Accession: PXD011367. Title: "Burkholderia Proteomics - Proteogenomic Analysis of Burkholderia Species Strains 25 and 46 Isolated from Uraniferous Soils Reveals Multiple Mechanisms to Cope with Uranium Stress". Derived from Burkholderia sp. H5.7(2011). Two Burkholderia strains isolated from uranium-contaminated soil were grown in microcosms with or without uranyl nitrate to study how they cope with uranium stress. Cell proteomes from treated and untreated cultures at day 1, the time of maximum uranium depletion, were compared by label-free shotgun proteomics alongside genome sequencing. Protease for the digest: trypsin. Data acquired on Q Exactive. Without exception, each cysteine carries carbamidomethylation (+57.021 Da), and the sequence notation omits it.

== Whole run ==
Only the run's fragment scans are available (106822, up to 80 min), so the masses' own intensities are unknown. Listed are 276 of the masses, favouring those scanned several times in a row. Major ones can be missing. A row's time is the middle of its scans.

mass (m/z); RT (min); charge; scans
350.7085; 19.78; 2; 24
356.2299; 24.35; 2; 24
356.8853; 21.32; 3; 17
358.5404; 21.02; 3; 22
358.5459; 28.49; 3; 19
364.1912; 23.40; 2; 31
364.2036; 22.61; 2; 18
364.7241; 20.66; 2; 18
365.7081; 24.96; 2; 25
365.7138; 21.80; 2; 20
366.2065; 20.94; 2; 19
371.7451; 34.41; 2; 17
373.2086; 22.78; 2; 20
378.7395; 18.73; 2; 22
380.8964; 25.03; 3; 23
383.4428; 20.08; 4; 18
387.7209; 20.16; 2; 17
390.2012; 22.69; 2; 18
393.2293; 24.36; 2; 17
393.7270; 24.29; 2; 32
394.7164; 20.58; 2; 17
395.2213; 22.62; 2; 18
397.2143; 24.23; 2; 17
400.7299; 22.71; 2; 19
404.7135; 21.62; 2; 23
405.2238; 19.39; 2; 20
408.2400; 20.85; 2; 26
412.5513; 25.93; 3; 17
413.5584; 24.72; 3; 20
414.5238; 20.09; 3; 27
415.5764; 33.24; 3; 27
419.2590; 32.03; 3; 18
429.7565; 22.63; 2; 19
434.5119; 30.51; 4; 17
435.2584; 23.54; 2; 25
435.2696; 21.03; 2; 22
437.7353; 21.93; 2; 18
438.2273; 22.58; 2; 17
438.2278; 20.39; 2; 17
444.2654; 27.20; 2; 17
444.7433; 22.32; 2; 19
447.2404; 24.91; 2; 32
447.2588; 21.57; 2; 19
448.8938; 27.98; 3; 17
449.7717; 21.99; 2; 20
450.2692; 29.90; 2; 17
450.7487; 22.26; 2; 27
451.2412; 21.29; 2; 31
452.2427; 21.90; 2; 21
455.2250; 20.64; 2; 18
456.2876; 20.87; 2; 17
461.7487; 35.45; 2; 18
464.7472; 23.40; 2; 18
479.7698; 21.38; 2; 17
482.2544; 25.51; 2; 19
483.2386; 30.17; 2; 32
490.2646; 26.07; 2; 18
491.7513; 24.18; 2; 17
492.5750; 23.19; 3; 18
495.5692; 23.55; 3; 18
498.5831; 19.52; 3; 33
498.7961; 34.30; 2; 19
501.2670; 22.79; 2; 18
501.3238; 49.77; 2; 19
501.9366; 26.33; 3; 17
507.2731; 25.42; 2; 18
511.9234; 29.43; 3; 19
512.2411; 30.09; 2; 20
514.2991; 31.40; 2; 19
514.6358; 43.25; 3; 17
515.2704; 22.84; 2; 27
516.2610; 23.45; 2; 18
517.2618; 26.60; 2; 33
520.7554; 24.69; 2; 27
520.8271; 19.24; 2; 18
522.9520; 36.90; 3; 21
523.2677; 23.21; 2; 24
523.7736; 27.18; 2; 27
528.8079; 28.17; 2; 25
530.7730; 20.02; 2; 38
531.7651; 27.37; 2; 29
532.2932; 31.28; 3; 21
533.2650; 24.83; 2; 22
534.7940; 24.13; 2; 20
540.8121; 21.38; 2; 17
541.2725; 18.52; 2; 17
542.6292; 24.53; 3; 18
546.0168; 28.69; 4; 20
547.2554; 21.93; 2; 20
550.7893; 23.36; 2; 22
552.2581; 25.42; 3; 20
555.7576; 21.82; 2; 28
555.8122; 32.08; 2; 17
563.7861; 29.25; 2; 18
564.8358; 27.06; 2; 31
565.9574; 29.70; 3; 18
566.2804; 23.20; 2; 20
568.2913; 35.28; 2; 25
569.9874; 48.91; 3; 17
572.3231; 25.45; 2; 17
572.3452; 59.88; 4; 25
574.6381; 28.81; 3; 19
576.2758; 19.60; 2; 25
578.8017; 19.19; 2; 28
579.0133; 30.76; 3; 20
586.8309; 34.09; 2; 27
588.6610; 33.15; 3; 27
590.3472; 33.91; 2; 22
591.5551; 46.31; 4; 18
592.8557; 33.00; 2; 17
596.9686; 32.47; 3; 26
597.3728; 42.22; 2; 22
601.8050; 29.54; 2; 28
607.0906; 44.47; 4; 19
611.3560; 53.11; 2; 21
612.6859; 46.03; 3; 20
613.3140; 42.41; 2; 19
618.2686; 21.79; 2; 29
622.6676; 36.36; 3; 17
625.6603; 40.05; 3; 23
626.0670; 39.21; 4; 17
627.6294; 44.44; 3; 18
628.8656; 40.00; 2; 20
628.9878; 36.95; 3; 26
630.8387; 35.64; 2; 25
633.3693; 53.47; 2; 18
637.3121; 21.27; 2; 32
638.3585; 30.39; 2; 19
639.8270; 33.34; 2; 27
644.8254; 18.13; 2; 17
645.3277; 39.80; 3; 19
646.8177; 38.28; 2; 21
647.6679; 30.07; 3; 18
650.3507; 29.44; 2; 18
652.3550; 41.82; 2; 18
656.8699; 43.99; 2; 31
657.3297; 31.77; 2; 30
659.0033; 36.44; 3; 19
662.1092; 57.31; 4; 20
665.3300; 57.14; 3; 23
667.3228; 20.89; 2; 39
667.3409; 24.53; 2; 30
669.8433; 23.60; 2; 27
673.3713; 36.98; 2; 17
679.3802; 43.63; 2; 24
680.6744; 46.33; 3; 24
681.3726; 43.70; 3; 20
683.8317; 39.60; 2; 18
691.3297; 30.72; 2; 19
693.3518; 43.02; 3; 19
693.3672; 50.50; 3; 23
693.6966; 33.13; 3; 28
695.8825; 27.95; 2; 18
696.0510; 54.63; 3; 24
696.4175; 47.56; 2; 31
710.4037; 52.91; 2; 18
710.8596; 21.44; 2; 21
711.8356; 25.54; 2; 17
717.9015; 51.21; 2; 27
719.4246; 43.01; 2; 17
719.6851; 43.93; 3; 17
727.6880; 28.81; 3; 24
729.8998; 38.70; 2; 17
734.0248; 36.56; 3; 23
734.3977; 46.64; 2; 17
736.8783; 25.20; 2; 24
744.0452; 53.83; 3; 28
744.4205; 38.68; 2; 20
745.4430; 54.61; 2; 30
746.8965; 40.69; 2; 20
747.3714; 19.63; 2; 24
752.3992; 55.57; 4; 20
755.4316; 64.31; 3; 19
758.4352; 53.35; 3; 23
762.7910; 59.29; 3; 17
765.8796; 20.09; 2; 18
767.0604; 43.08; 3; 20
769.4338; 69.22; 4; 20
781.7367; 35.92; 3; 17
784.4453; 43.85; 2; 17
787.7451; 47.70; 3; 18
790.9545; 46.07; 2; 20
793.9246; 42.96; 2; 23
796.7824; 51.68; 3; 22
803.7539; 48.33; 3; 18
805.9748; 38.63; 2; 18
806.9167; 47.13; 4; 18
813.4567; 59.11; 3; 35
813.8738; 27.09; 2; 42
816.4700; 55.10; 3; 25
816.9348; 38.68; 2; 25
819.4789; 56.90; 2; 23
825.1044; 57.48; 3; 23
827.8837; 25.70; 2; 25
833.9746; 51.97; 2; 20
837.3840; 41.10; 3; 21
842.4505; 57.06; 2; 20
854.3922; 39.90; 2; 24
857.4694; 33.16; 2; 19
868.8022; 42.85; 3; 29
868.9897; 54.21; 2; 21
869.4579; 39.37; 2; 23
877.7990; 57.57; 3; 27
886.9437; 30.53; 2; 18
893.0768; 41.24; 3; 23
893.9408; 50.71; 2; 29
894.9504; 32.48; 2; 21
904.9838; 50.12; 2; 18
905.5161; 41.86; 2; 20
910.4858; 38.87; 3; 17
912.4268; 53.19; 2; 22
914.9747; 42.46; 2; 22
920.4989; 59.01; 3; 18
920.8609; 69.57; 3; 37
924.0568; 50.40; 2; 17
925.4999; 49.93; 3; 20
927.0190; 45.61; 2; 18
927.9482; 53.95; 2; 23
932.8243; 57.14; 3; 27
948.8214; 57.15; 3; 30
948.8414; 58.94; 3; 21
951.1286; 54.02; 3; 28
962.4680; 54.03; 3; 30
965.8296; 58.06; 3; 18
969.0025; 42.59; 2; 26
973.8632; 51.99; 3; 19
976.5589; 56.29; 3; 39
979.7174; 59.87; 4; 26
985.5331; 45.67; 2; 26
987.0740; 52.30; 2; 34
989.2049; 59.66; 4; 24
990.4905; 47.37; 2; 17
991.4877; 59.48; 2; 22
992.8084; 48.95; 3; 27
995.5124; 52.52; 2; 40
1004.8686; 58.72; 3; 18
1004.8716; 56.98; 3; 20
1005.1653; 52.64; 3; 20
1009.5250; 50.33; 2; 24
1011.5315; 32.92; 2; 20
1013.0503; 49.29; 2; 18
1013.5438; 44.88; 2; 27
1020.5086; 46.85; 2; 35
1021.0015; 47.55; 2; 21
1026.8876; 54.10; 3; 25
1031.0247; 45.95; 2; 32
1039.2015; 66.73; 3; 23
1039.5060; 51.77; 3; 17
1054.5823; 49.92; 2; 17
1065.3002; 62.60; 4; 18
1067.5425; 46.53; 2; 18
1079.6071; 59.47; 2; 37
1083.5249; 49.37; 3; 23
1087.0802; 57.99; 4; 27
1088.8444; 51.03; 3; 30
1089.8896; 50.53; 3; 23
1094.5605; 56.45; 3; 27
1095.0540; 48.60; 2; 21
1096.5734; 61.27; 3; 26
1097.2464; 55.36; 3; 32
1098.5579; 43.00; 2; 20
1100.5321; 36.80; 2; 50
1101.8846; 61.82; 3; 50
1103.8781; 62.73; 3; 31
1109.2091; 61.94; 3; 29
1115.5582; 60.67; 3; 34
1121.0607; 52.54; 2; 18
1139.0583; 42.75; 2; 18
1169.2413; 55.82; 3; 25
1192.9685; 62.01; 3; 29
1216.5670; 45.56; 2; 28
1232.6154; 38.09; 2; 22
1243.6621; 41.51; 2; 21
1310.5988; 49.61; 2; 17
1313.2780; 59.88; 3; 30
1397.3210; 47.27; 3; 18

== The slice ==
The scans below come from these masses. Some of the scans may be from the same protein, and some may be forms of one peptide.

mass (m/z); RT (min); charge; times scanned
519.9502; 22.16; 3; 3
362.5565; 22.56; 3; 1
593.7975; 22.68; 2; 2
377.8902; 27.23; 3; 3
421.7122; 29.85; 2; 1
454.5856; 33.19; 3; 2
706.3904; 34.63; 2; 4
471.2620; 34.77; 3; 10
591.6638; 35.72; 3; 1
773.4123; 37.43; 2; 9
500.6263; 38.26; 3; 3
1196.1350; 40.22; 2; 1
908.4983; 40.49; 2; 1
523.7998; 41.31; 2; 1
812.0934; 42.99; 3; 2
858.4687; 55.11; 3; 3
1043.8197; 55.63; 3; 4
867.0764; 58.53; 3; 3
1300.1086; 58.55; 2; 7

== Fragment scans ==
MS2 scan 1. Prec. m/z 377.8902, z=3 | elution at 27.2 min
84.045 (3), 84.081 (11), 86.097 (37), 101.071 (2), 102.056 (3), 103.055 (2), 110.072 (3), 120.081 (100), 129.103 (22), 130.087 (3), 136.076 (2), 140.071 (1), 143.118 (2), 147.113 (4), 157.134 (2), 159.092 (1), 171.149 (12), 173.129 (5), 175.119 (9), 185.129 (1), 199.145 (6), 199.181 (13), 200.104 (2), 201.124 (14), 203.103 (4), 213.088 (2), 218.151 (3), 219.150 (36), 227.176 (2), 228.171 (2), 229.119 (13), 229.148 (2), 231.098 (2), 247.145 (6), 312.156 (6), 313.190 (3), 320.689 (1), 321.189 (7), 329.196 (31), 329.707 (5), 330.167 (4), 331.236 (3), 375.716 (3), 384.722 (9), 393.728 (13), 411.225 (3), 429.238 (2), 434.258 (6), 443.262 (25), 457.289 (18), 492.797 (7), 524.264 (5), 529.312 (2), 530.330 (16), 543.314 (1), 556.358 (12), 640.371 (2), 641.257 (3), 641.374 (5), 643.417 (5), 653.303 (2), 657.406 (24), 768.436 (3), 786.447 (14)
Peptide matches:
1. FVVETVKPGR (near certain, 99%)
Annotation:
84.045 3 E-H2O immonium
84.081 11 K-NH3 immonium
86.097 37 n/a
101.071 2 n/a
102.056 3 E immonium
103.055 2 n/a
110.072 3 n/a
120.081 100 F immonium
129.103 22 n/a
130.087 3 n/a
136.076 2 n/a
140.071 1 n/a
143.118 2 n/a
147.113 4 n/a
157.134 2 n/a
159.092 1 n/a
171.149 12 int VV-CO
173.129 5 int TV-CO
175.119 9 y1+
185.129 1 n/a
199.145 6 int VV
199.181 13 n/a
200.104 2 n/a
201.124 14 int TV
203.103 4 int ET-CO
213.088 2 int ET-H2O
218.151 3 n/a
219.150 36 a2+
227.176 2 n/a
228.171 2 int VK
229.119 13 int VE
229.148 2 y4++
231.098 2 int ET
247.145 6 b2+
312.156 6 int VET-H2O
313.190 3 n/a
320.689 1 y6-NH3++
321.189 7 n/a
329.196 31 y3+
329.707 5 n/a
330.167 4 int VET
331.236 3 n/a
375.716 3 n/a
384.722 9 y7-H2O++
393.728 13 y7++
411.225 3 n/a
429.238 2 int VVET
434.258 6 y8-H2O++
443.262 25 y8++
457.289 18 y4+
492.797 7 y9++
524.264 5 n/a
529.312 2 n/a
530.330 16 n/a
543.314 1 n/a
556.358 12 y5+
640.371 2 n/a
641.257 3 n/a
641.374 5 n/a
643.417 5 n/a
653.303 2 n/a
657.406 24 y6+
768.436 3 y7-H2O+
786.447 14 y7+

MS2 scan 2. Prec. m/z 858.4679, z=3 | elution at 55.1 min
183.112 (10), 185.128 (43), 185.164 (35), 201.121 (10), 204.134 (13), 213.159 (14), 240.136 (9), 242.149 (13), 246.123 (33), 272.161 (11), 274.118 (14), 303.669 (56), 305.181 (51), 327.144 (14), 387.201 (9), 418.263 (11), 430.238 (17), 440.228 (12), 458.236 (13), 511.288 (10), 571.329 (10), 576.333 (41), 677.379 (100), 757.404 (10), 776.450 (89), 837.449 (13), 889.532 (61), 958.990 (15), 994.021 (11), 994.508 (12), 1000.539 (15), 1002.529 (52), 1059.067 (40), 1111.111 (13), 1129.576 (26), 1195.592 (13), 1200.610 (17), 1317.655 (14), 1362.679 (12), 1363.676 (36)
Peptide matches:
1. LASWLSLEKALDNNELVTGTITGK (near certain, 99%)
Annotation:
183.112 10 n/a
185.128 43 b2+
185.164 35 int LV-CO
201.121 10 y4-NH3++
204.134 13 y2+
213.159 14 int LV
240.136 9 n/a
242.149 13 n/a
246.123 33 int SW-CO
272.161 11 b3+
274.118 14 int SW
303.669 56 n/a
305.181 51 y3+
327.144 14 n/a
387.201 9 int SWL
418.263 11 y4+
430.238 17 n/a
440.228 12 b4-H2O+
458.236 13 b4+
511.288 10 n/a
571.329 10 b5+
576.333 41 y6+
677.379 100 y7+
757.404 10 n/a
776.450 89 y8+
837.449 13 y16++
889.532 61 y9+
958.990 15 n/a
994.021 11 n/a
994.508 12 n/a
1000.539 15 n/a
1002.529 52 n/a
1059.067 40 n/a
1111.111 13 n/a
1129.576 26 n/a
1195.592 13 n/a
1200.610 17 n/a
1317.655 14 n/a
1362.679 12 n/a
1363.676 36 n/a

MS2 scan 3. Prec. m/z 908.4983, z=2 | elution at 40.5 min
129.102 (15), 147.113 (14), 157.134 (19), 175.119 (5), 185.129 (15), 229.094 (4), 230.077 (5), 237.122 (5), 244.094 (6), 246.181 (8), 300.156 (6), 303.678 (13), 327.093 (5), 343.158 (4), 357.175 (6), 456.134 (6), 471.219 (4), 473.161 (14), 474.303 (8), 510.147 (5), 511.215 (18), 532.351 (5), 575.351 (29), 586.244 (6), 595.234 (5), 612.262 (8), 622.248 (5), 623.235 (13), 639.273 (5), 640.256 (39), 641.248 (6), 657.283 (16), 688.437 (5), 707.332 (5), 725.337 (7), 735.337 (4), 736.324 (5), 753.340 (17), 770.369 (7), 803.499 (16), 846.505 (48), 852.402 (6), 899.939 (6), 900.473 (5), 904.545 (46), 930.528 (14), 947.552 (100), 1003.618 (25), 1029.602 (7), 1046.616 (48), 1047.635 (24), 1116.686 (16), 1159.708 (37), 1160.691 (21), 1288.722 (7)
Peptide matches:
1. ALDNNELVTGTITGK[+43.0058]VK (very likely, 90%)
Annotation:
129.102 15 y1-H2O+
147.113 14 y1+
157.134 19 a2+
175.119 5 n/a
185.129 15 b2+
229.094 4 int NN
230.077 5 int DN
237.122 5 n/a
244.094 6 int NE
246.181 8 y2+
300.156 6 b3+
303.678 13 n/a
327.093 5 n/a
343.158 4 n/a
357.175 6 int NEL
456.134 6 n/a
471.219 4 int NNEL
473.161 14 int DNNE
474.303 8 y4+
510.147 5 n/a
511.215 18 b5-NH3+
532.351 5 n/a
575.351 29 y5+
586.244 6 n/a
595.234 5 n/a
612.262 8 n/a
622.248 5 n/a
623.235 13 n/a
639.273 5 b6-H2O+
640.256 39 b6-NH3+
641.248 6 n/a
657.283 16 b6+
688.437 5 y6+
707.332 5 n/a
725.337 7 n/a
735.337 4 n/a
736.324 5 n/a
753.340 17 b7-NH3+
770.369 7 b7+
803.499 16 n/a
846.505 48 y8+
852.402 6 b8-NH3+
899.939 6 n/a
900.473 5 n/a
904.545 46 n/a
930.528 14 y9-NH3+
947.552 100 y9+
1003.618 25 n/a
1029.602 7 y10-NH3+
1046.616 48 y10+
1047.635 24 n/a
1116.686 16 n/a
1159.708 37 y11+
1160.691 21 n/a
1288.722 7 n/a

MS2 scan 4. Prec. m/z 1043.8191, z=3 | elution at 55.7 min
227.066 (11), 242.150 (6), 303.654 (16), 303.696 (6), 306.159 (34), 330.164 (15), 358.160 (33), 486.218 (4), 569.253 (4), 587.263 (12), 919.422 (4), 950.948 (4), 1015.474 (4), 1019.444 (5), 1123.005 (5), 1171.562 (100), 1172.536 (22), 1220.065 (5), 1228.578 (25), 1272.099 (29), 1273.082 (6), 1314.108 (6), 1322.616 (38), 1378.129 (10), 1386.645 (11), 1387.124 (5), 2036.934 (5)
Peptide matches:
1. [+42.0106]-SDLQTSNPNTESFAALFEESLTRQDMR (very likely, 90%)
Annotation:
227.066 11 b2-H2O+
242.150 6 int LQ
303.654 16 n/a
303.696 6 n/a
306.159 34 y2+
330.164 15 a3+
358.160 33 b3+
486.218 4 b4+
569.253 4 b5-H2O+
587.263 12 b5+
919.422 4 n/a
950.948 4 n/a
1015.474 4 y17++
1019.444 5 n/a
1123.005 5 n/a
1171.562 100 y20++
1172.536 22 n/a
1220.065 5 y21-NH3++
1228.578 25 y21++
1272.099 29 y22++
1273.082 6 n/a
1314.108 6 y23-NH3++
1322.616 38 y23++
1378.129 10 y24-NH3++
1386.645 11 y24++
1387.124 5 n/a
2036.934 5 n/a

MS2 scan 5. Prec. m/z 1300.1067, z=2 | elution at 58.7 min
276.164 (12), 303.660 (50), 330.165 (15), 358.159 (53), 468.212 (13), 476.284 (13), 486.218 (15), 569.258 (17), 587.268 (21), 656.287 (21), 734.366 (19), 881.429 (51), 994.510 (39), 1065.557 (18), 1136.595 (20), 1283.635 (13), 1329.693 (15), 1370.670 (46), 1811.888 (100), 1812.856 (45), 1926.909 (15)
Compared with scan 4, the neutral mass is about 530.24 Da lighter. The peaks in common include scan 4's b3+, b4+ and b5+.
Peptide matches:
1. [+42.0106]-SDLQTSNPNTESFAALFEESLTR (near certain, 99%)
Annotation:
276.164 12 y2+
303.660 50 n/a
330.165 15 a3+
358.159 53 b3+
468.212 13 b4-H2O+
476.284 13 y4+
486.218 15 b4+
569.258 17 b5-H2O+
587.268 21 b5+
656.287 21 b6-H2O+
734.366 19 y6+
881.429 51 y7+
994.510 39 y8+
1065.557 18 y9+
1136.595 20 y10+
1283.635 13 n/a
1329.693 15 n/a
1370.670 46 y12+
1811.888 100 y16+
1812.856 45 n/a
1926.909 15 n/a

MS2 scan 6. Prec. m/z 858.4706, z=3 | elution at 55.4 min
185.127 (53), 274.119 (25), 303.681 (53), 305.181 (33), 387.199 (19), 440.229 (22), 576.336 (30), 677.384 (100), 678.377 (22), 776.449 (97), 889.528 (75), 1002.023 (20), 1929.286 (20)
The same precursor as scan 2 and at about the same time. Shared peaks include scan 2's b2+, y3+, y6+, y7+, y8+ and y9+.
Peptide matches:
1. LASWLSLEKALDNNELVTGTITGK (very likely, 90%)
Annotation:
185.127 53 b2+
274.119 25 int SW
303.681 53 n/a
305.181 33 y3+
387.199 19 int SWL
440.229 22 b4-H2O+
576.336 30 y6+
677.384 100 y7+
678.377 22 n/a
776.449 97 y8+
889.528 75 y9+
1002.023 20 y19++
1929.286 20 n/a

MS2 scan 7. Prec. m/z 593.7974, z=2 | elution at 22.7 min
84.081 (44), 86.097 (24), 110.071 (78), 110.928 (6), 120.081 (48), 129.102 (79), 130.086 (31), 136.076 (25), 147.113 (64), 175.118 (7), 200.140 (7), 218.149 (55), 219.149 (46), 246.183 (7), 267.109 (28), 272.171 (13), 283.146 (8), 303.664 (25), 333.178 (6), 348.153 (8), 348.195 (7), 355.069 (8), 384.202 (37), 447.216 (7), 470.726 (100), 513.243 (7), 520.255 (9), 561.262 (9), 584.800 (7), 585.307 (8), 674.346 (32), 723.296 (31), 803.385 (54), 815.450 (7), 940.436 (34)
Peptide matches:
1. FVHELNNDAK (near certain, 99%)
Annotation:
84.081 44 K-NH3 immonium
86.097 24 L/I immonium
110.071 78 H immonium
110.928 6 n/a
120.081 48 F immonium
129.102 79 y1-H2O+
130.086 31 y1-NH3+
136.076 25 n/a
147.113 64 y1+
175.118 7 n/a
200.140 7 y2-H2O+
218.149 55 y2+
219.149 46 a2+
246.183 7 n/a
267.109 28 int HE
272.171 13 n/a
283.146 8 n/a
303.664 25 n/a
333.178 6 y3+
348.153 8 n/a
348.195 7 n/a
355.069 8 n/a
384.202 37 b3+
447.216 7 y4+
470.726 100 y8++
513.243 7 b4+
520.255 9 y9++
561.262 9 y5+
584.800 7 n/a
585.307 8 n/a
674.346 32 y6+
723.296 31 n/a
803.385 54 y7+
815.450 7 n/a
940.436 34 y8+

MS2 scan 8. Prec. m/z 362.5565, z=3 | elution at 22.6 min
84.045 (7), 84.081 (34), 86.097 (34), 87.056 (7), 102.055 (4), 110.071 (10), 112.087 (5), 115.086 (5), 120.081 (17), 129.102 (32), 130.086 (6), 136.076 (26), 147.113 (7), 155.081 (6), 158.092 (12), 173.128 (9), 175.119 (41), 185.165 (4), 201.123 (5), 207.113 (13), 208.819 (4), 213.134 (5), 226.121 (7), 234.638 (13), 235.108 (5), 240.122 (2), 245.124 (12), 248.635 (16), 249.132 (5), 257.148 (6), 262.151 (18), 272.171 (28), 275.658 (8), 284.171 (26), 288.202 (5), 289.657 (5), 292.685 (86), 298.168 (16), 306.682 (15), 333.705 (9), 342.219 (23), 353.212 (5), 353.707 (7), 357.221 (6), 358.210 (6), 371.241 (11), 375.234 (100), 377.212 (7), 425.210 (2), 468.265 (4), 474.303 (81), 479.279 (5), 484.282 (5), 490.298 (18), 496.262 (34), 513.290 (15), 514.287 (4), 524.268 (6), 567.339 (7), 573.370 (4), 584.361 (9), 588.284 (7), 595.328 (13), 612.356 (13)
Peptide matches:
1. KRNNVVLSR (near certain, 99%)
Annotation:
84.045 7 n/a
84.081 34 K-NH3 immonium
86.097 34 L/I immonium
87.056 7 N immonium
102.055 4 n/a
110.071 10 n/a
112.087 5 R-NH3 immonium
115.086 5 n/a
120.081 17 n/a
129.102 32 n/a
130.086 6 n/a
136.076 26 n/a
147.113 7 n/a
155.081 6 n/a
158.092 12 y1-NH3+
173.128 9 int LS-CO
175.119 41 y1+
185.165 4 n/a
201.123 5 int LS
207.113 13 n/a
208.819 4 n/a
213.134 5 n/a
226.121 7 n/a
234.638 13 n/a
235.108 5 n/a
240.122 2 n/a
245.124 12 y2-NH3+
248.635 16 b4-NH3++
249.132 5 n/a
257.148 6 b4++
262.151 18 y2+
272.171 28 n/a
275.658 8 n/a
284.171 26 n/a
288.202 5 n/a
289.657 5 n/a
292.685 86 n/a
298.168 16 b5-NH3++
306.682 15 b5++
333.705 9 n/a
342.219 23 n/a
353.212 5 n/a
353.707 7 n/a
357.221 6 y3-H2O+
358.210 6 y3-NH3+
371.241 11 n/a
375.234 100 y3+
377.212 7 n/a
425.210 2 n/a
468.265 4 n/a
474.303 81 y4+
479.279 5 y8++
484.282 5 n/a
490.298 18 n/a
496.262 34 b4-NH3+
513.290 15 b4+
514.287 4 n/a
524.268 6 n/a
567.339 7 n/a
573.370 4 y5+
584.361 9 a5+
588.284 7 n/a
595.328 13 b5-NH3+
612.356 13 b5+

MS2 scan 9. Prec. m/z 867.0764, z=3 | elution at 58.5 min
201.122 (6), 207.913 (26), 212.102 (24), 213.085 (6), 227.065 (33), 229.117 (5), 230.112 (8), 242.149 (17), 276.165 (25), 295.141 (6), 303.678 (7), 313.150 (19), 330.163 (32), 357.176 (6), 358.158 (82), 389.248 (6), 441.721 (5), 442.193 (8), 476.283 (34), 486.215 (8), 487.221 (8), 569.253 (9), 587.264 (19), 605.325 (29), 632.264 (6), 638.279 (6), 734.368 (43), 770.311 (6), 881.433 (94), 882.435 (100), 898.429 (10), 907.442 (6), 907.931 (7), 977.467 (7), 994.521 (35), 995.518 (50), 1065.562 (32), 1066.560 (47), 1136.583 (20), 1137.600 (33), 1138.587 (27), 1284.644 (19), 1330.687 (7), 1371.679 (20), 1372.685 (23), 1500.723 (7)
The same neutral mass as scan 5, at another charge and at about the same time. Recurring here: that scan's b5+, y2+, y4+, y6+, y7+, y8+, y9+ and y10+.
Peptide matches:
1. [+42.0106]-SDLQTSNPNTESFAALFEESLTR (near certain, 99%)
Annotation:
201.122 6 int SL
207.913 26 n/a
212.102 24 int NP
213.085 6 n/a
227.065 33 b2-H2O+
229.117 5 int DL
230.112 8 int QT
242.149 17 int LQ
276.165 25 y2+
295.141 6 int PNT-H2O
303.678 7 n/a
313.150 19 int PNT
330.163 32 a3+
357.176 6 int DLQ
358.158 82 b3+
389.248 6 y3+
441.721 5 n/a
442.193 8 int PNTE
476.283 34 y4+
486.215 8 b4+
487.221 8 n/a
569.253 9 b5-H2O+
587.264 19 b5+
605.325 29 y5+
632.264 6 n/a
638.279 6 n/a
734.368 43 y6+
770.311 6 n/a
881.433 94 y7+
882.435 100 y7+ isotope
898.429 10 n/a
907.442 6 n/a
907.931 7 n/a
977.467 7 n/a
994.521 35 y8+
995.518 50 n/a
1065.562 32 y9+
1066.560 47 n/a
1136.583 20 y10+
1137.600 33 n/a
1138.587 27 n/a
1284.644 19 n/a
1330.687 7 n/a
1371.679 20 n/a
1372.685 23 n/a
1500.723 7 n/a

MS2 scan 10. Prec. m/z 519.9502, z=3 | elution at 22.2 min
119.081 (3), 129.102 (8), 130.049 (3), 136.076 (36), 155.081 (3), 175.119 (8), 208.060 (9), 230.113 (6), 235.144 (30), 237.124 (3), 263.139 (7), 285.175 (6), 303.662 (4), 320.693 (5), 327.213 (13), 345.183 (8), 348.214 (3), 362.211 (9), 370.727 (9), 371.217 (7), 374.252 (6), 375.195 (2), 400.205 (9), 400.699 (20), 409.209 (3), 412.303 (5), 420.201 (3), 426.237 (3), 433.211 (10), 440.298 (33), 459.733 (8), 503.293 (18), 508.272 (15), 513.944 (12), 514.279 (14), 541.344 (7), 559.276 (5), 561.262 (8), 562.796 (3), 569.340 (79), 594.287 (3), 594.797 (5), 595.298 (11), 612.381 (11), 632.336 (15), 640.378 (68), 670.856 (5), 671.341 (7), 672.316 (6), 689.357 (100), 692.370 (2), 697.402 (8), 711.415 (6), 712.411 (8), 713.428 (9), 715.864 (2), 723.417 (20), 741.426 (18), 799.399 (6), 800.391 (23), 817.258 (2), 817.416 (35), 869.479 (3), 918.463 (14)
Peptide matches:
1. RAVIEATQGEERAK (near certain, 99%)
Annotation:
119.081 3 n/a
129.102 8 y1-H2O+
130.049 3 n/a
136.076 36 n/a
155.081 3 n/a
175.119 8 n/a
208.060 9 n/a
230.113 6 int TQ
235.144 30 n/a
237.124 3 n/a
263.139 7 n/a
285.175 6 b5++
303.662 4 n/a
320.693 5 b6++
327.213 13 b3+
345.183 8 y6++
348.214 3 n/a
362.211 9 b7-H2O++
370.727 9 n/a
371.217 7 b7++
374.252 6 y3+
375.195 2 n/a
400.205 9 y7-H2O++
400.699 20 y7-NH3++
409.209 3 y7++
412.303 5 a4+
420.201 3 n/a
426.237 3 b8-H2O++
433.211 10 n/a
440.298 33 b4+
459.733 8 y8++
503.293 18 y4+
508.272 15 n/a
513.944 12 prec-H2O+++
514.279 14 prec-NH3+++
541.344 7 a5+
559.276 5 n/a
561.262 8 n/a
562.796 3 n/a
569.340 79 b5+
594.287 3 n/a
594.797 5 n/a
595.298 11 n/a
612.381 11 a6+
632.336 15 y5+
640.378 68 b6+
670.856 5 n/a
671.341 7 y6-H2O+
672.316 6 n/a
689.357 100 y6+
692.370 2 y13-H2O++
697.402 8 n/a
711.415 6 n/a
712.411 8 n/a
713.428 9 a7+
715.864 2 n/a
723.417 20 b7-H2O+
741.426 18 b7+
799.399 6 y7-H2O+
800.391 23 y7-NH3+
817.258 2 n/a
817.416 35 y7+
869.479 3 b8+
918.463 14 y8+

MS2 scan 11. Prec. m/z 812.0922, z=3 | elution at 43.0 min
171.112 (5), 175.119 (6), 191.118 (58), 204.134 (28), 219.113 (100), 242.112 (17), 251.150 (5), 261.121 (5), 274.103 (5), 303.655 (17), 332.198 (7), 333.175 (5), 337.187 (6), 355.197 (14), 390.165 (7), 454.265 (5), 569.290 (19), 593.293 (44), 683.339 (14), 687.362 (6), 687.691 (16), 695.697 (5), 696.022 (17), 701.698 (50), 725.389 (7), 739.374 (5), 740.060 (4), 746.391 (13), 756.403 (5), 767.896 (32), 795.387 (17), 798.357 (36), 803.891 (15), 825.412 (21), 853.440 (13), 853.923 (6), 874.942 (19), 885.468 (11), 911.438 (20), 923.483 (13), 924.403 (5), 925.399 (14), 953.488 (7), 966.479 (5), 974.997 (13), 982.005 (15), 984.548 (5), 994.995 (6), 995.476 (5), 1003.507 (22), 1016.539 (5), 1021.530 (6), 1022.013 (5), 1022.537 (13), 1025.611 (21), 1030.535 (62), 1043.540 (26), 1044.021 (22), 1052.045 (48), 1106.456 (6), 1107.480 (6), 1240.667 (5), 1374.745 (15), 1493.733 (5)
Peptide matches:
1. AFLPGSLVDTRPVK[+43.0058]DTTPYEGK (likely, 80%)
2. other (long shot, 20%)
Annotation:
171.112 5 n/a
175.119 6 n/a
191.118 58 a2+
204.134 28 y2+
219.113 100 b2+
242.112 17 int PGS
251.150 5 n/a
261.121 5 int PY
274.103 5 n/a
303.655 17 n/a
332.198 7 b3+
333.175 5 y3+
337.187 6 n/a
355.197 14 int LPGS
390.165 7 int PYE
454.265 5 int PGSLV
569.290 19 int PGSLVD
593.293 44 y5+
683.339 14 n/a
687.362 6 n/a
687.691 16 n/a
695.697 5 n/a
696.022 17 n/a
701.698 50 y19+++
725.389 7 n/a
739.374 5 n/a
740.060 4 n/a
746.391 13 n/a
756.403 5 n/a
767.896 32 y13++
795.387 17 y7+
798.357 36 n/a
803.891 15 n/a
825.412 21 y14++
853.440 13 n/a
853.923 6 n/a
874.942 19 y15++
885.468 11 n/a
911.438 20 n/a
923.483 13 n/a
924.403 5 n/a
925.399 14 n/a
953.488 7 n/a
966.479 5 y17-NH3++
974.997 13 y17++
982.005 15 n/a
984.548 5 n/a
994.995 6 y18-NH3++
995.476 5 n/a
1003.507 22 y18++
1016.539 5 n/a
1021.530 6 n/a
1022.013 5 n/a
1022.537 13 n/a
1025.611 21 n/a
1030.535 62 n/a
1043.540 26 y19-NH3++
1044.021 22 n/a
1052.045 48 y19++
1106.456 6 n/a
1107.480 6 n/a
1240.667 5 n/a
1374.745 15 n/a
1493.733 5 n/a

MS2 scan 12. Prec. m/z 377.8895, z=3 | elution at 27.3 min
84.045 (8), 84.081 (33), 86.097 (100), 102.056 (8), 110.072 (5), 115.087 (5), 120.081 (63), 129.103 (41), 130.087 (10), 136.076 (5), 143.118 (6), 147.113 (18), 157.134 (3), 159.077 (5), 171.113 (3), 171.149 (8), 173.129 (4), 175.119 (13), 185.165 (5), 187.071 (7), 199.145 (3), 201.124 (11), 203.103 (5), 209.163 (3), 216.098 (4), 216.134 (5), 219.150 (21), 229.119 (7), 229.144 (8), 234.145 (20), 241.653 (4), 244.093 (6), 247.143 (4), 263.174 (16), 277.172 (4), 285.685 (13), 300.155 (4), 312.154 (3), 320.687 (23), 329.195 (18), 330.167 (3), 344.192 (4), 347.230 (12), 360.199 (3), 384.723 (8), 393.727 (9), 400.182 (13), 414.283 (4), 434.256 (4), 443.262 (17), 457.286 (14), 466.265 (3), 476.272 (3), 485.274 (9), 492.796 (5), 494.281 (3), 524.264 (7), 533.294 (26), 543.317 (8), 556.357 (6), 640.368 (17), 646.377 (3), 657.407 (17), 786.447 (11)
Same precursor as scan 1 and at about the same time. Recurring here: that scan's y3+, y4+, y5+, y6+, y7+, y7++, y8++ and y9++.
Peptide matches:
1. FVVETVKPGR (near certain, 99%)
Annotation:
84.045 8 E-H2O immonium
84.081 33 K-NH3 immonium
86.097 100 n/a
102.056 8 E immonium
110.072 5 n/a
115.087 5 n/a
120.081 63 F immonium
129.103 41 n/a
130.087 10 n/a
136.076 5 n/a
143.118 6 n/a
147.113 18 n/a
157.134 3 n/a
159.077 5 n/a
171.113 3 n/a
171.149 8 n/a
173.129 4 n/a
175.119 13 y1+
185.165 5 n/a
187.071 7 n/a
199.145 3 n/a
201.124 11 n/a
203.103 5 n/a
209.163 3 n/a
216.098 4 n/a
216.134 5 n/a
219.150 21 a2+
229.119 7 n/a
229.144 8 n/a
234.145 20 n/a
241.653 4 n/a
244.093 6 n/a
247.143 4 b2+
263.174 16 n/a
277.172 4 n/a
285.685 13 n/a
300.155 4 n/a
312.154 3 int VET-H2O
320.687 23 n/a
329.195 18 y3+
330.167 3 int VET
344.192 4 n/a
347.230 12 n/a
360.199 3 n/a
384.723 8 y7-H2O++
393.727 9 y7++
400.182 13 n/a
414.283 4 n/a
434.256 4 y8-H2O++
443.262 17 y8++
457.286 14 y4+
466.265 3 n/a
476.272 3 n/a
485.274 9 n/a
492.796 5 y9++
494.281 3 n/a
524.264 7 n/a
533.294 26 n/a
543.317 8 n/a
556.357 6 y5+
640.368 17 n/a
646.377 3 n/a
657.407 17 y6+
786.447 11 y7+

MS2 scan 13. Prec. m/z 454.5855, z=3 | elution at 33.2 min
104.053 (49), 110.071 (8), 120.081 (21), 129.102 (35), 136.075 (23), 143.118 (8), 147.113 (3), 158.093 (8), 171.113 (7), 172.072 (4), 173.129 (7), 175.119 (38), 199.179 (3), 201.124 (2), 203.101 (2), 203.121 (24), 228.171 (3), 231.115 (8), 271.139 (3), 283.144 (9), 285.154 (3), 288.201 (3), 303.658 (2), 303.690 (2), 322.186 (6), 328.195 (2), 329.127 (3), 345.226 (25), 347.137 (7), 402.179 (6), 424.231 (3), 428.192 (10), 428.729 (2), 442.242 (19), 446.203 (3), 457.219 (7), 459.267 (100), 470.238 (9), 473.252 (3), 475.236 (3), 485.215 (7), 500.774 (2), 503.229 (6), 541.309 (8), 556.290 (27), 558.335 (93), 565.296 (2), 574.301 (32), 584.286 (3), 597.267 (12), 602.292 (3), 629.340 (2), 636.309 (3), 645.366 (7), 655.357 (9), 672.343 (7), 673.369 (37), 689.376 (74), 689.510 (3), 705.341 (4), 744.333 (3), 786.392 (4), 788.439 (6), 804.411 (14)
Peptide matches:
1. VKGGMTVMVNGIR (very likely, 95%)
Annotation:
104.053 49 M immonium
110.071 8 n/a
120.081 21 n/a
129.102 35 n/a
136.075 23 n/a
143.118 8 int GI-CO
147.113 3 n/a
158.093 8 y1-NH3+
171.113 7 int GI
172.072 4 int NG
173.129 7 int TV-CO
175.119 38 y1+
199.179 3 n/a
201.124 2 int TV
203.101 2 n/a
203.121 24 int VM-CO
228.171 3 b2+
231.115 8 int VM
271.139 3 int VNG
283.144 9 n/a
285.154 3 int NGI
288.201 3 y2+
303.658 2 n/a
303.690 2 n/a
322.186 6 n/a
328.195 2 y3-NH3+
329.127 3 n/a
345.226 25 y3+
347.137 7 int GGMT
402.179 6 int MVNG
424.231 3 n/a
428.192 10 n/a
428.729 2 n/a
442.242 19 y4-NH3+
446.203 3 n/a
457.219 7 n/a
459.267 100 y4+
470.238 9 n/a
473.252 3 b5+
475.236 3 n/a
485.215 7 n/a
500.774 2 n/a
503.229 6 n/a
541.309 8 y5-NH3+
556.290 27 b6-H2O+
558.335 93 y5+
565.296 2 n/a
574.301 32 b6+
584.286 3 n/a
597.267 12 n/a
602.292 3 n/a
629.340 2 n/a
636.309 3 n/a
645.366 7 n/a
655.357 9 b7-H2O+
672.343 7 y6-NH3+
673.369 37 b7+
689.376 74 y6+
689.510 3 n/a
705.341 4 n/a
744.333 3 n/a
786.392 4 b8-H2O+
788.439 6 y7+
804.411 14 b8+

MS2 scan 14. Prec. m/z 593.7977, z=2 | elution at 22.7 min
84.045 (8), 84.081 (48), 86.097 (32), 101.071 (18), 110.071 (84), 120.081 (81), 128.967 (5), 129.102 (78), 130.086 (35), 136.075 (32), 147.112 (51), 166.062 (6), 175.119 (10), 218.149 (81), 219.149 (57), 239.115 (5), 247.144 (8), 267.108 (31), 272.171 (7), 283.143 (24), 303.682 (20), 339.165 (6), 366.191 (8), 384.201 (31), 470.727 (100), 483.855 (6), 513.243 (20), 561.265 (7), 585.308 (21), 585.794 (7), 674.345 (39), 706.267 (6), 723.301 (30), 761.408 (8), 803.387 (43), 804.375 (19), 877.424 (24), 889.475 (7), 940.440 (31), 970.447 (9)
Same precursor as scan 7 and at about the same time. The peaks in common include scan 7's b4+, y1+, y2+, y5+, y6+, y7+, y8+ and y8++.
Peptide matches:
1. FVHELNNDAK (near certain, 99%)
Annotation:
84.045 8 E-H2O immonium
84.081 48 K-NH3 immonium
86.097 32 L/I immonium
101.071 18 n/a
110.071 84 H immonium
120.081 81 F immonium
128.967 5 n/a
129.102 78 y1-H2O+
130.086 35 y1-NH3+
136.075 32 n/a
147.112 51 y1+
166.062 6 n/a
175.119 10 n/a
218.149 81 y2+
219.149 57 a2+
239.115 5 int HE-CO
247.144 8 b2+
267.108 31 int HE
272.171 7 n/a
283.143 24 n/a
303.682 20 n/a
339.165 6 n/a
366.191 8 b3-H2O+
384.201 31 b3+
470.727 100 y8++
483.855 6 n/a
513.243 20 b4+
561.265 7 y5+
585.308 21 n/a
585.794 7 n/a
674.345 39 y6+
706.267 6 n/a
723.301 30 n/a
761.408 8 n/a
803.387 43 y7+
804.375 19 n/a
877.424 24 n/a
889.475 7 n/a
940.440 31 y8+
970.447 9 n/a

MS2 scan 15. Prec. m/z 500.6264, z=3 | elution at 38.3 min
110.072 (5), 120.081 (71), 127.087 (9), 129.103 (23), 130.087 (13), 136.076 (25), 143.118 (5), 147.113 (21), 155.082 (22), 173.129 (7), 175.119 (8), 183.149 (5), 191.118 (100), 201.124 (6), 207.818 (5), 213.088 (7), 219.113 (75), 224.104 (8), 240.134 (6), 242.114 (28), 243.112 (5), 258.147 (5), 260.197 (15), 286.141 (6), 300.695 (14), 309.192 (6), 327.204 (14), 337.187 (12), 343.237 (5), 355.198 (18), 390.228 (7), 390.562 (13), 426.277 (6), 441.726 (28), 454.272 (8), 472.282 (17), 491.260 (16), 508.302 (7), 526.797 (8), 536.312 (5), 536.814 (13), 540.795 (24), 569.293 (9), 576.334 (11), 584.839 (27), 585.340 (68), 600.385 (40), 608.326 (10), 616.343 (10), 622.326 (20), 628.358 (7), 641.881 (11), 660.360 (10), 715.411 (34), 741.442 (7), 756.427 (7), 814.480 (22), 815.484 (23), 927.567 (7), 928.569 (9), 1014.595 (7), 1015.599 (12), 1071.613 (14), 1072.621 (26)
Peptide matches:
1. AFLPGSLVDTRPVK (near certain, 99%)
Annotation:
110.072 5 n/a
120.081 71 F immonium
127.087 9 int PG-CO
129.103 23 y1-H2O+
130.087 13 y1-NH3+
136.076 25 n/a
143.118 5 n/a
147.113 21 y1+
155.082 22 int PG
173.129 7 int SL-CO
175.119 8 n/a
183.149 5 n/a
191.118 100 a2+
201.124 6 int SL
207.818 5 n/a
213.088 7 n/a
219.113 75 b2+
224.104 8 int PGS-H2O
240.134 6 int GSL-H2O
242.114 28 int PGS
243.112 5 n/a
258.147 5 int GSL
260.197 15 n/a
286.141 6 n/a
300.695 14 y5++
309.192 6 n/a
327.204 14 n/a
337.187 12 n/a
343.237 5 y3+
355.198 18 int LPGS
390.228 7 y11+++
390.562 13 n/a
426.277 6 n/a
441.726 28 n/a
454.272 8 n/a
472.282 17 n/a
491.260 16 n/a
508.302 7 n/a
526.797 8 n/a
536.312 5 y10++
536.814 13 n/a
540.795 24 n/a
569.293 9 int PGSLVD
576.334 11 n/a
584.839 27 y11++
585.340 68 n/a
600.385 40 y5+
608.326 10 n/a
616.343 10 n/a
622.326 20 n/a
628.358 7 n/a
641.881 11 n/a
660.360 10 n/a
715.411 34 y6+
741.442 7 n/a
756.427 7 n/a
814.480 22 y7+
815.484 23 y7+ isotope
927.567 7 y8+
928.569 9 n/a
1014.595 7 y9+
1015.599 12 n/a
1071.613 14 y10+
1072.621 26 n/a

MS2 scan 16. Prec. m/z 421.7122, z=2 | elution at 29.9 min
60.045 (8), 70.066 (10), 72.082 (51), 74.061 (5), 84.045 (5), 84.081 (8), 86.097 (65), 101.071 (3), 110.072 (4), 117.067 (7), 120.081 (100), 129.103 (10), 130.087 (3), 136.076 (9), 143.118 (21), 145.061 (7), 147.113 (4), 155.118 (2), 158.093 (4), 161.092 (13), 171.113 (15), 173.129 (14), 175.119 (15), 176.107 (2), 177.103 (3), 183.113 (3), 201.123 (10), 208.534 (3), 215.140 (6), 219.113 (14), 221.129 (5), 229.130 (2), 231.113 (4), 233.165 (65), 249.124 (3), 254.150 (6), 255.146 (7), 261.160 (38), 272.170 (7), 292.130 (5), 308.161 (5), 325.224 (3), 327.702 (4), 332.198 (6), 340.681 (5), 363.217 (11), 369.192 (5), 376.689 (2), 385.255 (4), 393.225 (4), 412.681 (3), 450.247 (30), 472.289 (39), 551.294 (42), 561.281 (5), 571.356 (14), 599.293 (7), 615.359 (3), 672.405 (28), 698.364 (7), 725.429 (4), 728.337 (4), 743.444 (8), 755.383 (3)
Peptide matches:
1. SGFTGFAR (near certain, 99%)
Annotation:
60.045 8 a1+
70.066 10 n/a
72.082 51 n/a
74.061 5 T immonium
84.045 5 n/a
84.081 8 n/a
86.097 65 n/a
101.071 3 n/a
110.072 4 n/a
117.067 7 a2+
120.081 100 F immonium
129.103 10 n/a
130.087 3 n/a
136.076 9 n/a
143.118 21 n/a
145.061 7 b2+
147.113 4 n/a
155.118 2 n/a
158.093 4 y1-NH3+
161.092 13 n/a
171.113 15 n/a
173.129 14 n/a
175.119 15 y1+
176.107 2 n/a
177.103 3 n/a
183.113 3 n/a
201.123 10 n/a
208.534 3 n/a
215.140 6 n/a
219.113 14 n/a
221.129 5 n/a
229.130 2 y2-NH3+
231.113 4 n/a
233.165 65 n/a
249.124 3 n/a
254.150 6 n/a
255.146 7 n/a
261.160 38 n/a
272.170 7 n/a
292.130 5 b3+
308.161 5 n/a
325.224 3 n/a
327.702 4 n/a
332.198 6 n/a
340.681 5 y6-H2O++
363.217 11 n/a
369.192 5 y7-H2O++
376.689 2 n/a
385.255 4 n/a
393.225 4 y3+
412.681 3 n/a
450.247 30 y4+
472.289 39 n/a
551.294 42 y5+
561.281 5 n/a
571.356 14 n/a
599.293 7 n/a
615.359 3 n/a
672.405 28 n/a
698.364 7 y6+
725.429 4 n/a
728.337 4 n/a
743.444 8 n/a
755.383 3 y7+
Further peaks fit a co-eluting peptide: VATVSLPR/2 at m/z 421.76, with 171.113 [b2+], 272.170 [y2+], 385.255 [y3+], 472.289 [y4+], 571.356 [y5+], 672.405 [y6+], 743.444 [y7+]

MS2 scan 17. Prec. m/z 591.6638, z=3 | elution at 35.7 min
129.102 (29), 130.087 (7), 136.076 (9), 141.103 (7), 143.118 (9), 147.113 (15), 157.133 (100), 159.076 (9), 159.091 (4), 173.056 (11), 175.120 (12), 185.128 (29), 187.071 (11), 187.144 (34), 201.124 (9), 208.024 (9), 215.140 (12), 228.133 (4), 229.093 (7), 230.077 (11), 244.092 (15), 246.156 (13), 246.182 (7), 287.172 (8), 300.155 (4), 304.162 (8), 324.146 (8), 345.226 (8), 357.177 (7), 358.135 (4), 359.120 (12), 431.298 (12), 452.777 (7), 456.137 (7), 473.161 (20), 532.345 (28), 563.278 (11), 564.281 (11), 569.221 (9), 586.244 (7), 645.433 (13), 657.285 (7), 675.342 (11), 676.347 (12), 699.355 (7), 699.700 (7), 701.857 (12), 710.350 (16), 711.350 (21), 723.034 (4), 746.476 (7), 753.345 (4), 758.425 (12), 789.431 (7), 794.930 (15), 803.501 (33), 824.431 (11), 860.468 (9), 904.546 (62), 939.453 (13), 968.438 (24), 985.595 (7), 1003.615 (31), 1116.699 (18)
Relative to scan 3, the neutral mass is about 43.01 Da lighter. Shared peaks include scan 3's b2+, b3+, b6+, y1+ and y2+. Moved by the same mass: that scan's y4+ to 431.298, y5+ to 532.345, y6+ to 645.433, y8+ to 803.501, y9+ to 904.546.
Peptide matches:
1. ALDNNELVTGTITGKVK (near certain, 99%)
Annotation:
129.102 29 y1-H2O+
130.087 7 y1-NH3+
136.076 9 n/a
141.103 7 n/a
143.118 9 n/a
147.113 15 y1+
157.133 100 a2+
159.076 9 int TG
159.091 4 n/a
173.056 11 n/a
175.120 12 n/a
185.128 29 b2+
187.071 11 n/a
187.144 34 int TI-CO
201.124 9 int VT
208.024 9 n/a
215.140 12 int TI
228.133 4 n/a
229.093 7 int NN
230.077 11 int DN
244.092 15 int NE
246.156 13 n/a
246.182 7 y2+
287.172 8 int TGK
300.155 4 b3+
304.162 8 n/a
324.146 8 n/a
345.226 8 n/a
357.177 7 int NEL
358.135 4 int NNE
359.120 12 n/a
431.298 12 y4+
452.777 7 y9++
456.137 7 n/a
473.161 20 int DNNE
532.345 28 y5+
563.278 11 n/a
564.281 11 n/a
569.221 9 n/a
586.244 7 n/a
645.433 13 y6+
657.285 7 b6+
675.342 11 n/a
676.347 12 n/a
699.355 7 n/a
699.700 7 n/a
701.857 12 n/a
710.350 16 n/a
711.350 21 n/a
723.034 4 n/a
746.476 7 y7+
753.345 4 b7-NH3+
758.425 12 n/a
789.431 7 n/a
794.930 15 y15++
803.501 33 y8+
824.431 11 n/a
860.468 9 n/a
904.546 62 y9+
939.453 13 n/a
968.438 24 n/a
985.595 7 y10-H2O+
1003.615 31 y10+
1116.699 18 y11+

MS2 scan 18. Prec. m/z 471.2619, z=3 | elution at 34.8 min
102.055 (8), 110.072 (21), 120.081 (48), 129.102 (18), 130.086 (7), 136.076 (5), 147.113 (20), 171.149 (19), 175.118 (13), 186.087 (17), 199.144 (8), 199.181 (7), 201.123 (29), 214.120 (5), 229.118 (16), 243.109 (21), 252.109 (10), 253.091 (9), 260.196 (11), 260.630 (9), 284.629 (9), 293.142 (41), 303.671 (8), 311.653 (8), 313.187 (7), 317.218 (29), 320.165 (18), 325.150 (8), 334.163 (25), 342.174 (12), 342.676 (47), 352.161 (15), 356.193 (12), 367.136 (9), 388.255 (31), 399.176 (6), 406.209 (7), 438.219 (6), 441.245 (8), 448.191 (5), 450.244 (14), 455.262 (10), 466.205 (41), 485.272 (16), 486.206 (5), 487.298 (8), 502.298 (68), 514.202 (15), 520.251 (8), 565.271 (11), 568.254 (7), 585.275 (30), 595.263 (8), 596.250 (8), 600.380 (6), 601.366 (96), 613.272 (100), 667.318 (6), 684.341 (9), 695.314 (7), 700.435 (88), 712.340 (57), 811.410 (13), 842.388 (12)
Peptide matches:
1. VDHNFVVVNAGLK (near certain, 99%)
Annotation:
102.055 8 n/a
110.072 21 H immonium
120.081 48 F immonium
129.102 18 y1-H2O+
130.086 7 y1-NH3+
136.076 5 n/a
147.113 20 y1+
171.149 19 int VV-CO
175.118 13 n/a
186.087 17 int NA
199.144 8 int VV
199.181 7 n/a
201.123 29 n/a
214.120 5 int VN
229.118 16 n/a
243.109 21 int NAG
252.109 10 int HN
253.091 9 int DH
260.196 11 y2+
260.630 9 n/a
284.629 9 n/a
293.142 41 n/a
303.671 8 n/a
311.653 8 n/a
313.187 7 int VVN
317.218 29 y3+
320.165 18 n/a
325.150 8 n/a
334.163 25 n/a
342.174 12 n/a
342.676 47 n/a
352.161 15 b3+
356.193 12 int NAGL
367.136 9 int DHN
388.255 31 y4+
399.176 6 int HNF
406.209 7 b7++
438.219 6 n/a
441.245 8 n/a
448.191 5 b4-H2O+
450.244 14 n/a
455.262 10 n/a
466.205 41 b4+
485.272 16 y5-NH3+
486.206 5 n/a
487.298 8 n/a
502.298 68 y5+
514.202 15 int DHNF
520.251 8 n/a
565.271 11 n/a
568.254 7 n/a
585.275 30 a5+
595.263 8 b5-H2O+
596.250 8 b5-NH3+
600.380 6 n/a
601.366 96 y6+
613.272 100 b5+
667.318 6 n/a
684.341 9 a6+
695.314 7 b6-NH3+
700.435 88 y7+
712.340 57 b6+
811.410 13 b7+
842.388 12 n/a

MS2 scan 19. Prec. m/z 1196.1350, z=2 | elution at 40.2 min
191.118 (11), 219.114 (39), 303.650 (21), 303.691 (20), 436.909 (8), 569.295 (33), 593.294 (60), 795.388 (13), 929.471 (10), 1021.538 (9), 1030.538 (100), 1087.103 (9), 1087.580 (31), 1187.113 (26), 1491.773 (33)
Against scan 15, the neutral mass is about 891.40 Da heavier. The peaks in common include scan 15's b2+. Shifted by that mass, divided by the ion's charge: that scan's y5+ to 1491.773 (y13+ here), y11++ to 1030.538 (y19++ here).
Peptide matches:
1. AFLPGSLVDTRPVKDTTPYEGK (toss-up, 60%)
2. other (toss-up, 40%)
Annotation:
191.118 11 a2+
219.114 39 b2+
303.650 21 n/a
303.691 20 n/a
436.909 8 n/a
569.295 33 int PGSLVD
593.294 60 y5+
795.388 13 y7+
929.471 10 n/a
1021.538 9 b19-NH3++
1030.538 100 y19++
1087.103 9 n/a
1087.580 31 n/a
1187.113 26 prec-H2O++
1491.773 33 y13+

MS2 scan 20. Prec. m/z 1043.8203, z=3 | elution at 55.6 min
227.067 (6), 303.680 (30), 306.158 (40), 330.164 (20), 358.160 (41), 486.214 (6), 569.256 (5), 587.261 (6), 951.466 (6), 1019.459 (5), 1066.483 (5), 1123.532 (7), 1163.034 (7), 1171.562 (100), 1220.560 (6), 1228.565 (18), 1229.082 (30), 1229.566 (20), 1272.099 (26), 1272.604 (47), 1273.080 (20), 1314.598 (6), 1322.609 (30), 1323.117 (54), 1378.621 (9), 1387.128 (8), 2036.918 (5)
Same precursor as scan 4 and at about the same time. Shared peaks include that scan's b3+, b4+, b5+, y2+, y20++, y21++, y22++ and y23++.
Peptide matches:
1. [+42.0106]-SDLQTSNPNTESFAALFEESLTRQDMR (toss-up, 60%)
2. other (toss-up, 40%)
Annotation:
227.067 6 b2-H2O+
303.680 30 n/a
306.158 40 y2+
330.164 20 a3+
358.160 41 b3+
486.214 6 b4+
569.256 5 b5-H2O+
587.261 6 b5+
951.466 6 n/a
1019.459 5 n/a
1066.483 5 n/a
1123.532 7 n/a
1163.034 7 y20-NH3++
1171.562 100 y20++
1220.560 6 n/a
1228.565 18 y21++
1229.082 30 n/a
1229.566 20 n/a
1272.099 26 y22++
1272.604 47 y22++ isotope
1273.080 20 n/a
1314.598 6 n/a
1322.609 30 y23++
1323.117 54 y23++ isotope
1378.621 9 n/a
1387.128 8 n/a
2036.918 5 n/a

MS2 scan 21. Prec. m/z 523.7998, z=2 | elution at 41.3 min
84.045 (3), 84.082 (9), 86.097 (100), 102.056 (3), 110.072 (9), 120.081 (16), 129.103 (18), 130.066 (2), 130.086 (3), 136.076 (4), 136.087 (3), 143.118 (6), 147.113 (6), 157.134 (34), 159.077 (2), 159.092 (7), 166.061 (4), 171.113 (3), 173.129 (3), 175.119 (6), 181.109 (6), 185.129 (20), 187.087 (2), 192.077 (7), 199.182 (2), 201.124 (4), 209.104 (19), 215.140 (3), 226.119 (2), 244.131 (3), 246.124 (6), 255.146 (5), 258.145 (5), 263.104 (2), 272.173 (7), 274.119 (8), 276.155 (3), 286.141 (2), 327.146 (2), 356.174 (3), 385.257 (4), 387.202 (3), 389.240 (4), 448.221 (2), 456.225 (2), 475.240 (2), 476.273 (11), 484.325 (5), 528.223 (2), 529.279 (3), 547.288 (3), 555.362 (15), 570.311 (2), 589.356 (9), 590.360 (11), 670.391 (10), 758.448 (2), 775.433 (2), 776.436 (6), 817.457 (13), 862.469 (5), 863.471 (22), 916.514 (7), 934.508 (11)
Peptide matches:
1. LASWLSLEK (near certain, 99%)
Annotation:
84.045 3 E-H2O immonium
84.082 9 K-NH3 immonium
86.097 100 L/I immonium
102.056 3 E immonium
110.072 9 n/a
120.081 16 n/a
129.103 18 y1-H2O+
130.066 2 n/a
130.086 3 y1-NH3+
136.076 4 n/a
136.087 3 n/a
143.118 6 n/a
147.113 6 y1+
157.134 34 a2+
159.077 2 int AS
159.092 7 W immonium
166.061 4 n/a
171.113 3 n/a
173.129 3 int LS-CO
175.119 6 n/a
181.109 6 n/a
185.129 20 b2+
187.087 2 n/a
192.077 7 n/a
199.182 2 n/a
201.124 4 int LS
209.104 19 n/a
215.140 3 n/a
226.119 2 n/a
244.131 3 n/a
246.124 6 int SW-CO
255.146 5 n/a
258.145 5 y2-H2O+
263.104 2 n/a
272.173 7 n/a
274.119 8 int SW
276.155 3 y2+
286.141 2 n/a
327.146 2 n/a
356.174 3 n/a
385.257 4 n/a
387.202 3 int SWL
389.240 4 y3+
448.221 2 n/a
456.225 2 n/a
475.240 2 n/a
476.273 11 y4+
484.325 5 n/a
528.223 2 n/a
529.279 3 n/a
547.288 3 n/a
555.362 15 n/a
570.311 2 n/a
589.356 9 y5+
590.360 11 n/a
670.391 10 n/a
758.448 2 n/a
775.433 2 y6+
776.436 6 n/a
817.457 13 n/a
862.469 5 y7+
863.471 22 n/a
916.514 7 n/a
934.508 11 n/a

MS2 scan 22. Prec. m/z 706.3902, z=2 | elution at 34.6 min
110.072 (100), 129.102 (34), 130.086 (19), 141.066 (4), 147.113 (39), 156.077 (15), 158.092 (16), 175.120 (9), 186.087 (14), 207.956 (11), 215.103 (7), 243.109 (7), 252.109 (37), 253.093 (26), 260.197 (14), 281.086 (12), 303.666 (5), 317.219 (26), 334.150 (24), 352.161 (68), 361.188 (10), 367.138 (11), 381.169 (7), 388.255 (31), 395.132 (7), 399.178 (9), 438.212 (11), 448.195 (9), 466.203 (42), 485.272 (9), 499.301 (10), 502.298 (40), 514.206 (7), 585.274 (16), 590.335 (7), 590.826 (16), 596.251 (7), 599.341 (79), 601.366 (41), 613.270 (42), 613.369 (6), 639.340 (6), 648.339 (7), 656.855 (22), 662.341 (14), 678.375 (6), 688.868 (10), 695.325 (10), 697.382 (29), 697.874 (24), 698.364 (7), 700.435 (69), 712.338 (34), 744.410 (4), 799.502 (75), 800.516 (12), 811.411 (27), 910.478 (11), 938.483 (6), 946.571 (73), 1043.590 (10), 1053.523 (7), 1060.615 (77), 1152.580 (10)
The same neutral mass as scan 18, at another charge and at about the same time. Shared peaks include scan 18's b7+, y1+, y2+, y3+, y4+, y5+, y6+ and y7+.
Peptide matches:
1. VDHNFVVVNAGLK (near certain, 99%)
Annotation:
110.072 100 H immonium
129.102 34 y1-H2O+
130.086 19 y1-NH3+
141.066 4 n/a
147.113 39 y1+
156.077 15 n/a
158.092 16 int NA-CO
175.120 9 n/a
186.087 14 int NA
207.956 11 n/a
215.103 7 b2+
243.109 7 int NAG
252.109 37 int HN
253.093 26 int DH
260.197 14 y2+
281.086 12 n/a
303.666 5 n/a
317.219 26 y3+
334.150 24 b3-H2O+
352.161 68 b3+
361.188 10 int NFV
367.138 11 int DHN
381.169 7 n/a
388.255 31 y4+
395.132 7 n/a
399.178 9 int HNF
438.212 11 a4+
448.195 9 b4-H2O+
466.203 42 b4+
485.272 9 y5-NH3+
499.301 10 n/a
502.298 40 y5+
514.206 7 int DHNF
585.274 16 a5+
590.335 7 n/a
590.826 16 y11-NH3++
596.251 7 b5-NH3+
599.341 79 y11++
601.366 41 y6+
613.270 42 b5+
613.369 6 n/a
639.340 6 n/a
648.339 7 y12-NH3++
656.855 22 y12++
662.341 14 n/a
678.375 6 n/a
688.868 10 n/a
695.325 10 n/a
697.382 29 prec-H2O++
697.874 24 prec-NH3++
698.364 7 n/a
700.435 69 y7+
712.338 34 b6+
744.410 4 n/a
799.502 75 y8+
800.516 12 n/a
811.411 27 b7+
910.478 11 b8+
938.483 6 n/a
946.571 73 y9+
1043.590 10 y10-NH3+
1053.523 7 n/a
1060.615 77 y10+
1152.580 10 b11+

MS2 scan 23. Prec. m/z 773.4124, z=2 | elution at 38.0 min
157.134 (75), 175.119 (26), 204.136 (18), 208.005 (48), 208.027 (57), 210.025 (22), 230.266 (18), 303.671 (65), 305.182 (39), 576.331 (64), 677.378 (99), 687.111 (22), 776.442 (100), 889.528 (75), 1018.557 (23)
Relative to scan 17, the neutral mass is about 227.16 Da lighter. Shifted by that mass: that scan's y4+ to 204.136 (y2+ here), y5+ to 305.182 (y3+ here), y8+ to 576.331 (y6+ here), y9+ to 677.378 (y7+ here), y10+ to 776.442 (y8+ here).
Peptide matches:
1. ALDNNELVTGTITGK (very likely, 90%)
Annotation:
157.134 75 a2+
175.119 26 n/a
204.136 18 y2+
208.005 48 n/a
208.027 57 n/a
210.025 22 n/a
230.266 18 n/a
303.671 65 n/a
305.182 39 y3+
576.331 64 y6+
677.378 99 y7+
687.111 22 n/a
776.442 100 y8+
889.528 75 y9+
1018.557 23 y10+

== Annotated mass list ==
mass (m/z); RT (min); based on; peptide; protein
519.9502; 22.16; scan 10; RAVIEATQGEERAK; 30S ribosomal protein S1 (A0A2S8IN63)
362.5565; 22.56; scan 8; KRNNVVLSR; 30S ribosomal protein S1 (A0A2S8IN63)
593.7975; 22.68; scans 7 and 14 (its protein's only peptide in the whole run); FVHELNNDAK; Spermidine N(1)-acetyltransferase (A0A103Z927) (rests on one peptide)
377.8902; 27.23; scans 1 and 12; FVVETVKPGR; pcaG
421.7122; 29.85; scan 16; SGFTGFAR; pcaG
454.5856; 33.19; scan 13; VKGGMTVMVNGIR; 30S ribosomal protein S1 (A0A2S8IN63)
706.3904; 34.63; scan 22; VDHNFVVVNAGLK; 30S ribosomal protein S1 (A0A2S8IN63)
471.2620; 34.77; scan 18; VDHNFVVVNAGLK; 30S ribosomal protein S1 (A0A2S8IN63)
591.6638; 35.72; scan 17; ALDNNELVTGTITGKVK; 30S ribosomal protein S1 (A0A2S8IN63)
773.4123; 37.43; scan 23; ALDNNELVTGTITGK; 30S ribosomal protein S1 (A0A2S8IN63)
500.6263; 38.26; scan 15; AFLPGSLVDTRPVK; 30S ribosomal protein S1 (A0A2S8IN63)
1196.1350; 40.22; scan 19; AFLPGSLVDTRPVKDTTPYEGK (uncertain); 30S ribosomal protein S1 (A0A2S8IN63), if the peptide is right
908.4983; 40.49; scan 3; ALDNNELVTGTITGK[+43.0058]VK; 30S ribosomal protein S1 (A0A2S8IN63)
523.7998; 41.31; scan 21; LASWLSLEK; 30S ribosomal protein S1 (A0A2S8IN63)
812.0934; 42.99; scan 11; AFLPGSLVDTRPVK[+43.0058]DTTPYEGK (uncertain); 30S ribosomal protein S1 (A0A2S8IN63), if the peptide is right
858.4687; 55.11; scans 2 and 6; LASWLSLEKALDNNELVTGTITGK; 30S ribosomal protein S1 (A0A2S8IN63)
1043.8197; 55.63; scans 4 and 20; [+42.0106]-SDLQTSNPNTESFAALFEESLTRQDMR; a variant or close relative of 30S ribosomal protein S1 (A0A2S8IN63)
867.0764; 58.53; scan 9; [+42.0106]-SDLQTSNPNTESFAALFEESLTR; a variant or close relative of 30S ribosomal protein S1 (A0A2S8IN63)
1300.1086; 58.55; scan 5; [+42.0106]-SDLQTSNPNTESFAALFEESLTR; a variant or close relative of 30S ribosomal protein S1 (A0A2S8IN63)

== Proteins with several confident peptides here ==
- Scans 1, 12 and 16: 2 peptides of Protocatechuate 3,4-dioxygenase alpha chain (pcaG, P15109, Burkholderia cepacia). These scans cover residues 87-94 and 105-114 of its 197 residues.
- Scans 2, 3, 4, 5, 6, 8, 9, 10, 13, 15, 17, 18, 21, 22 and 23: 11 peptides of 30S ribosomal protein S1 (C5615_20705, A0A2S8IN63, Burkholderia cepacia) or of its close relatives. Scans 11, 19 and 20 may belong here too.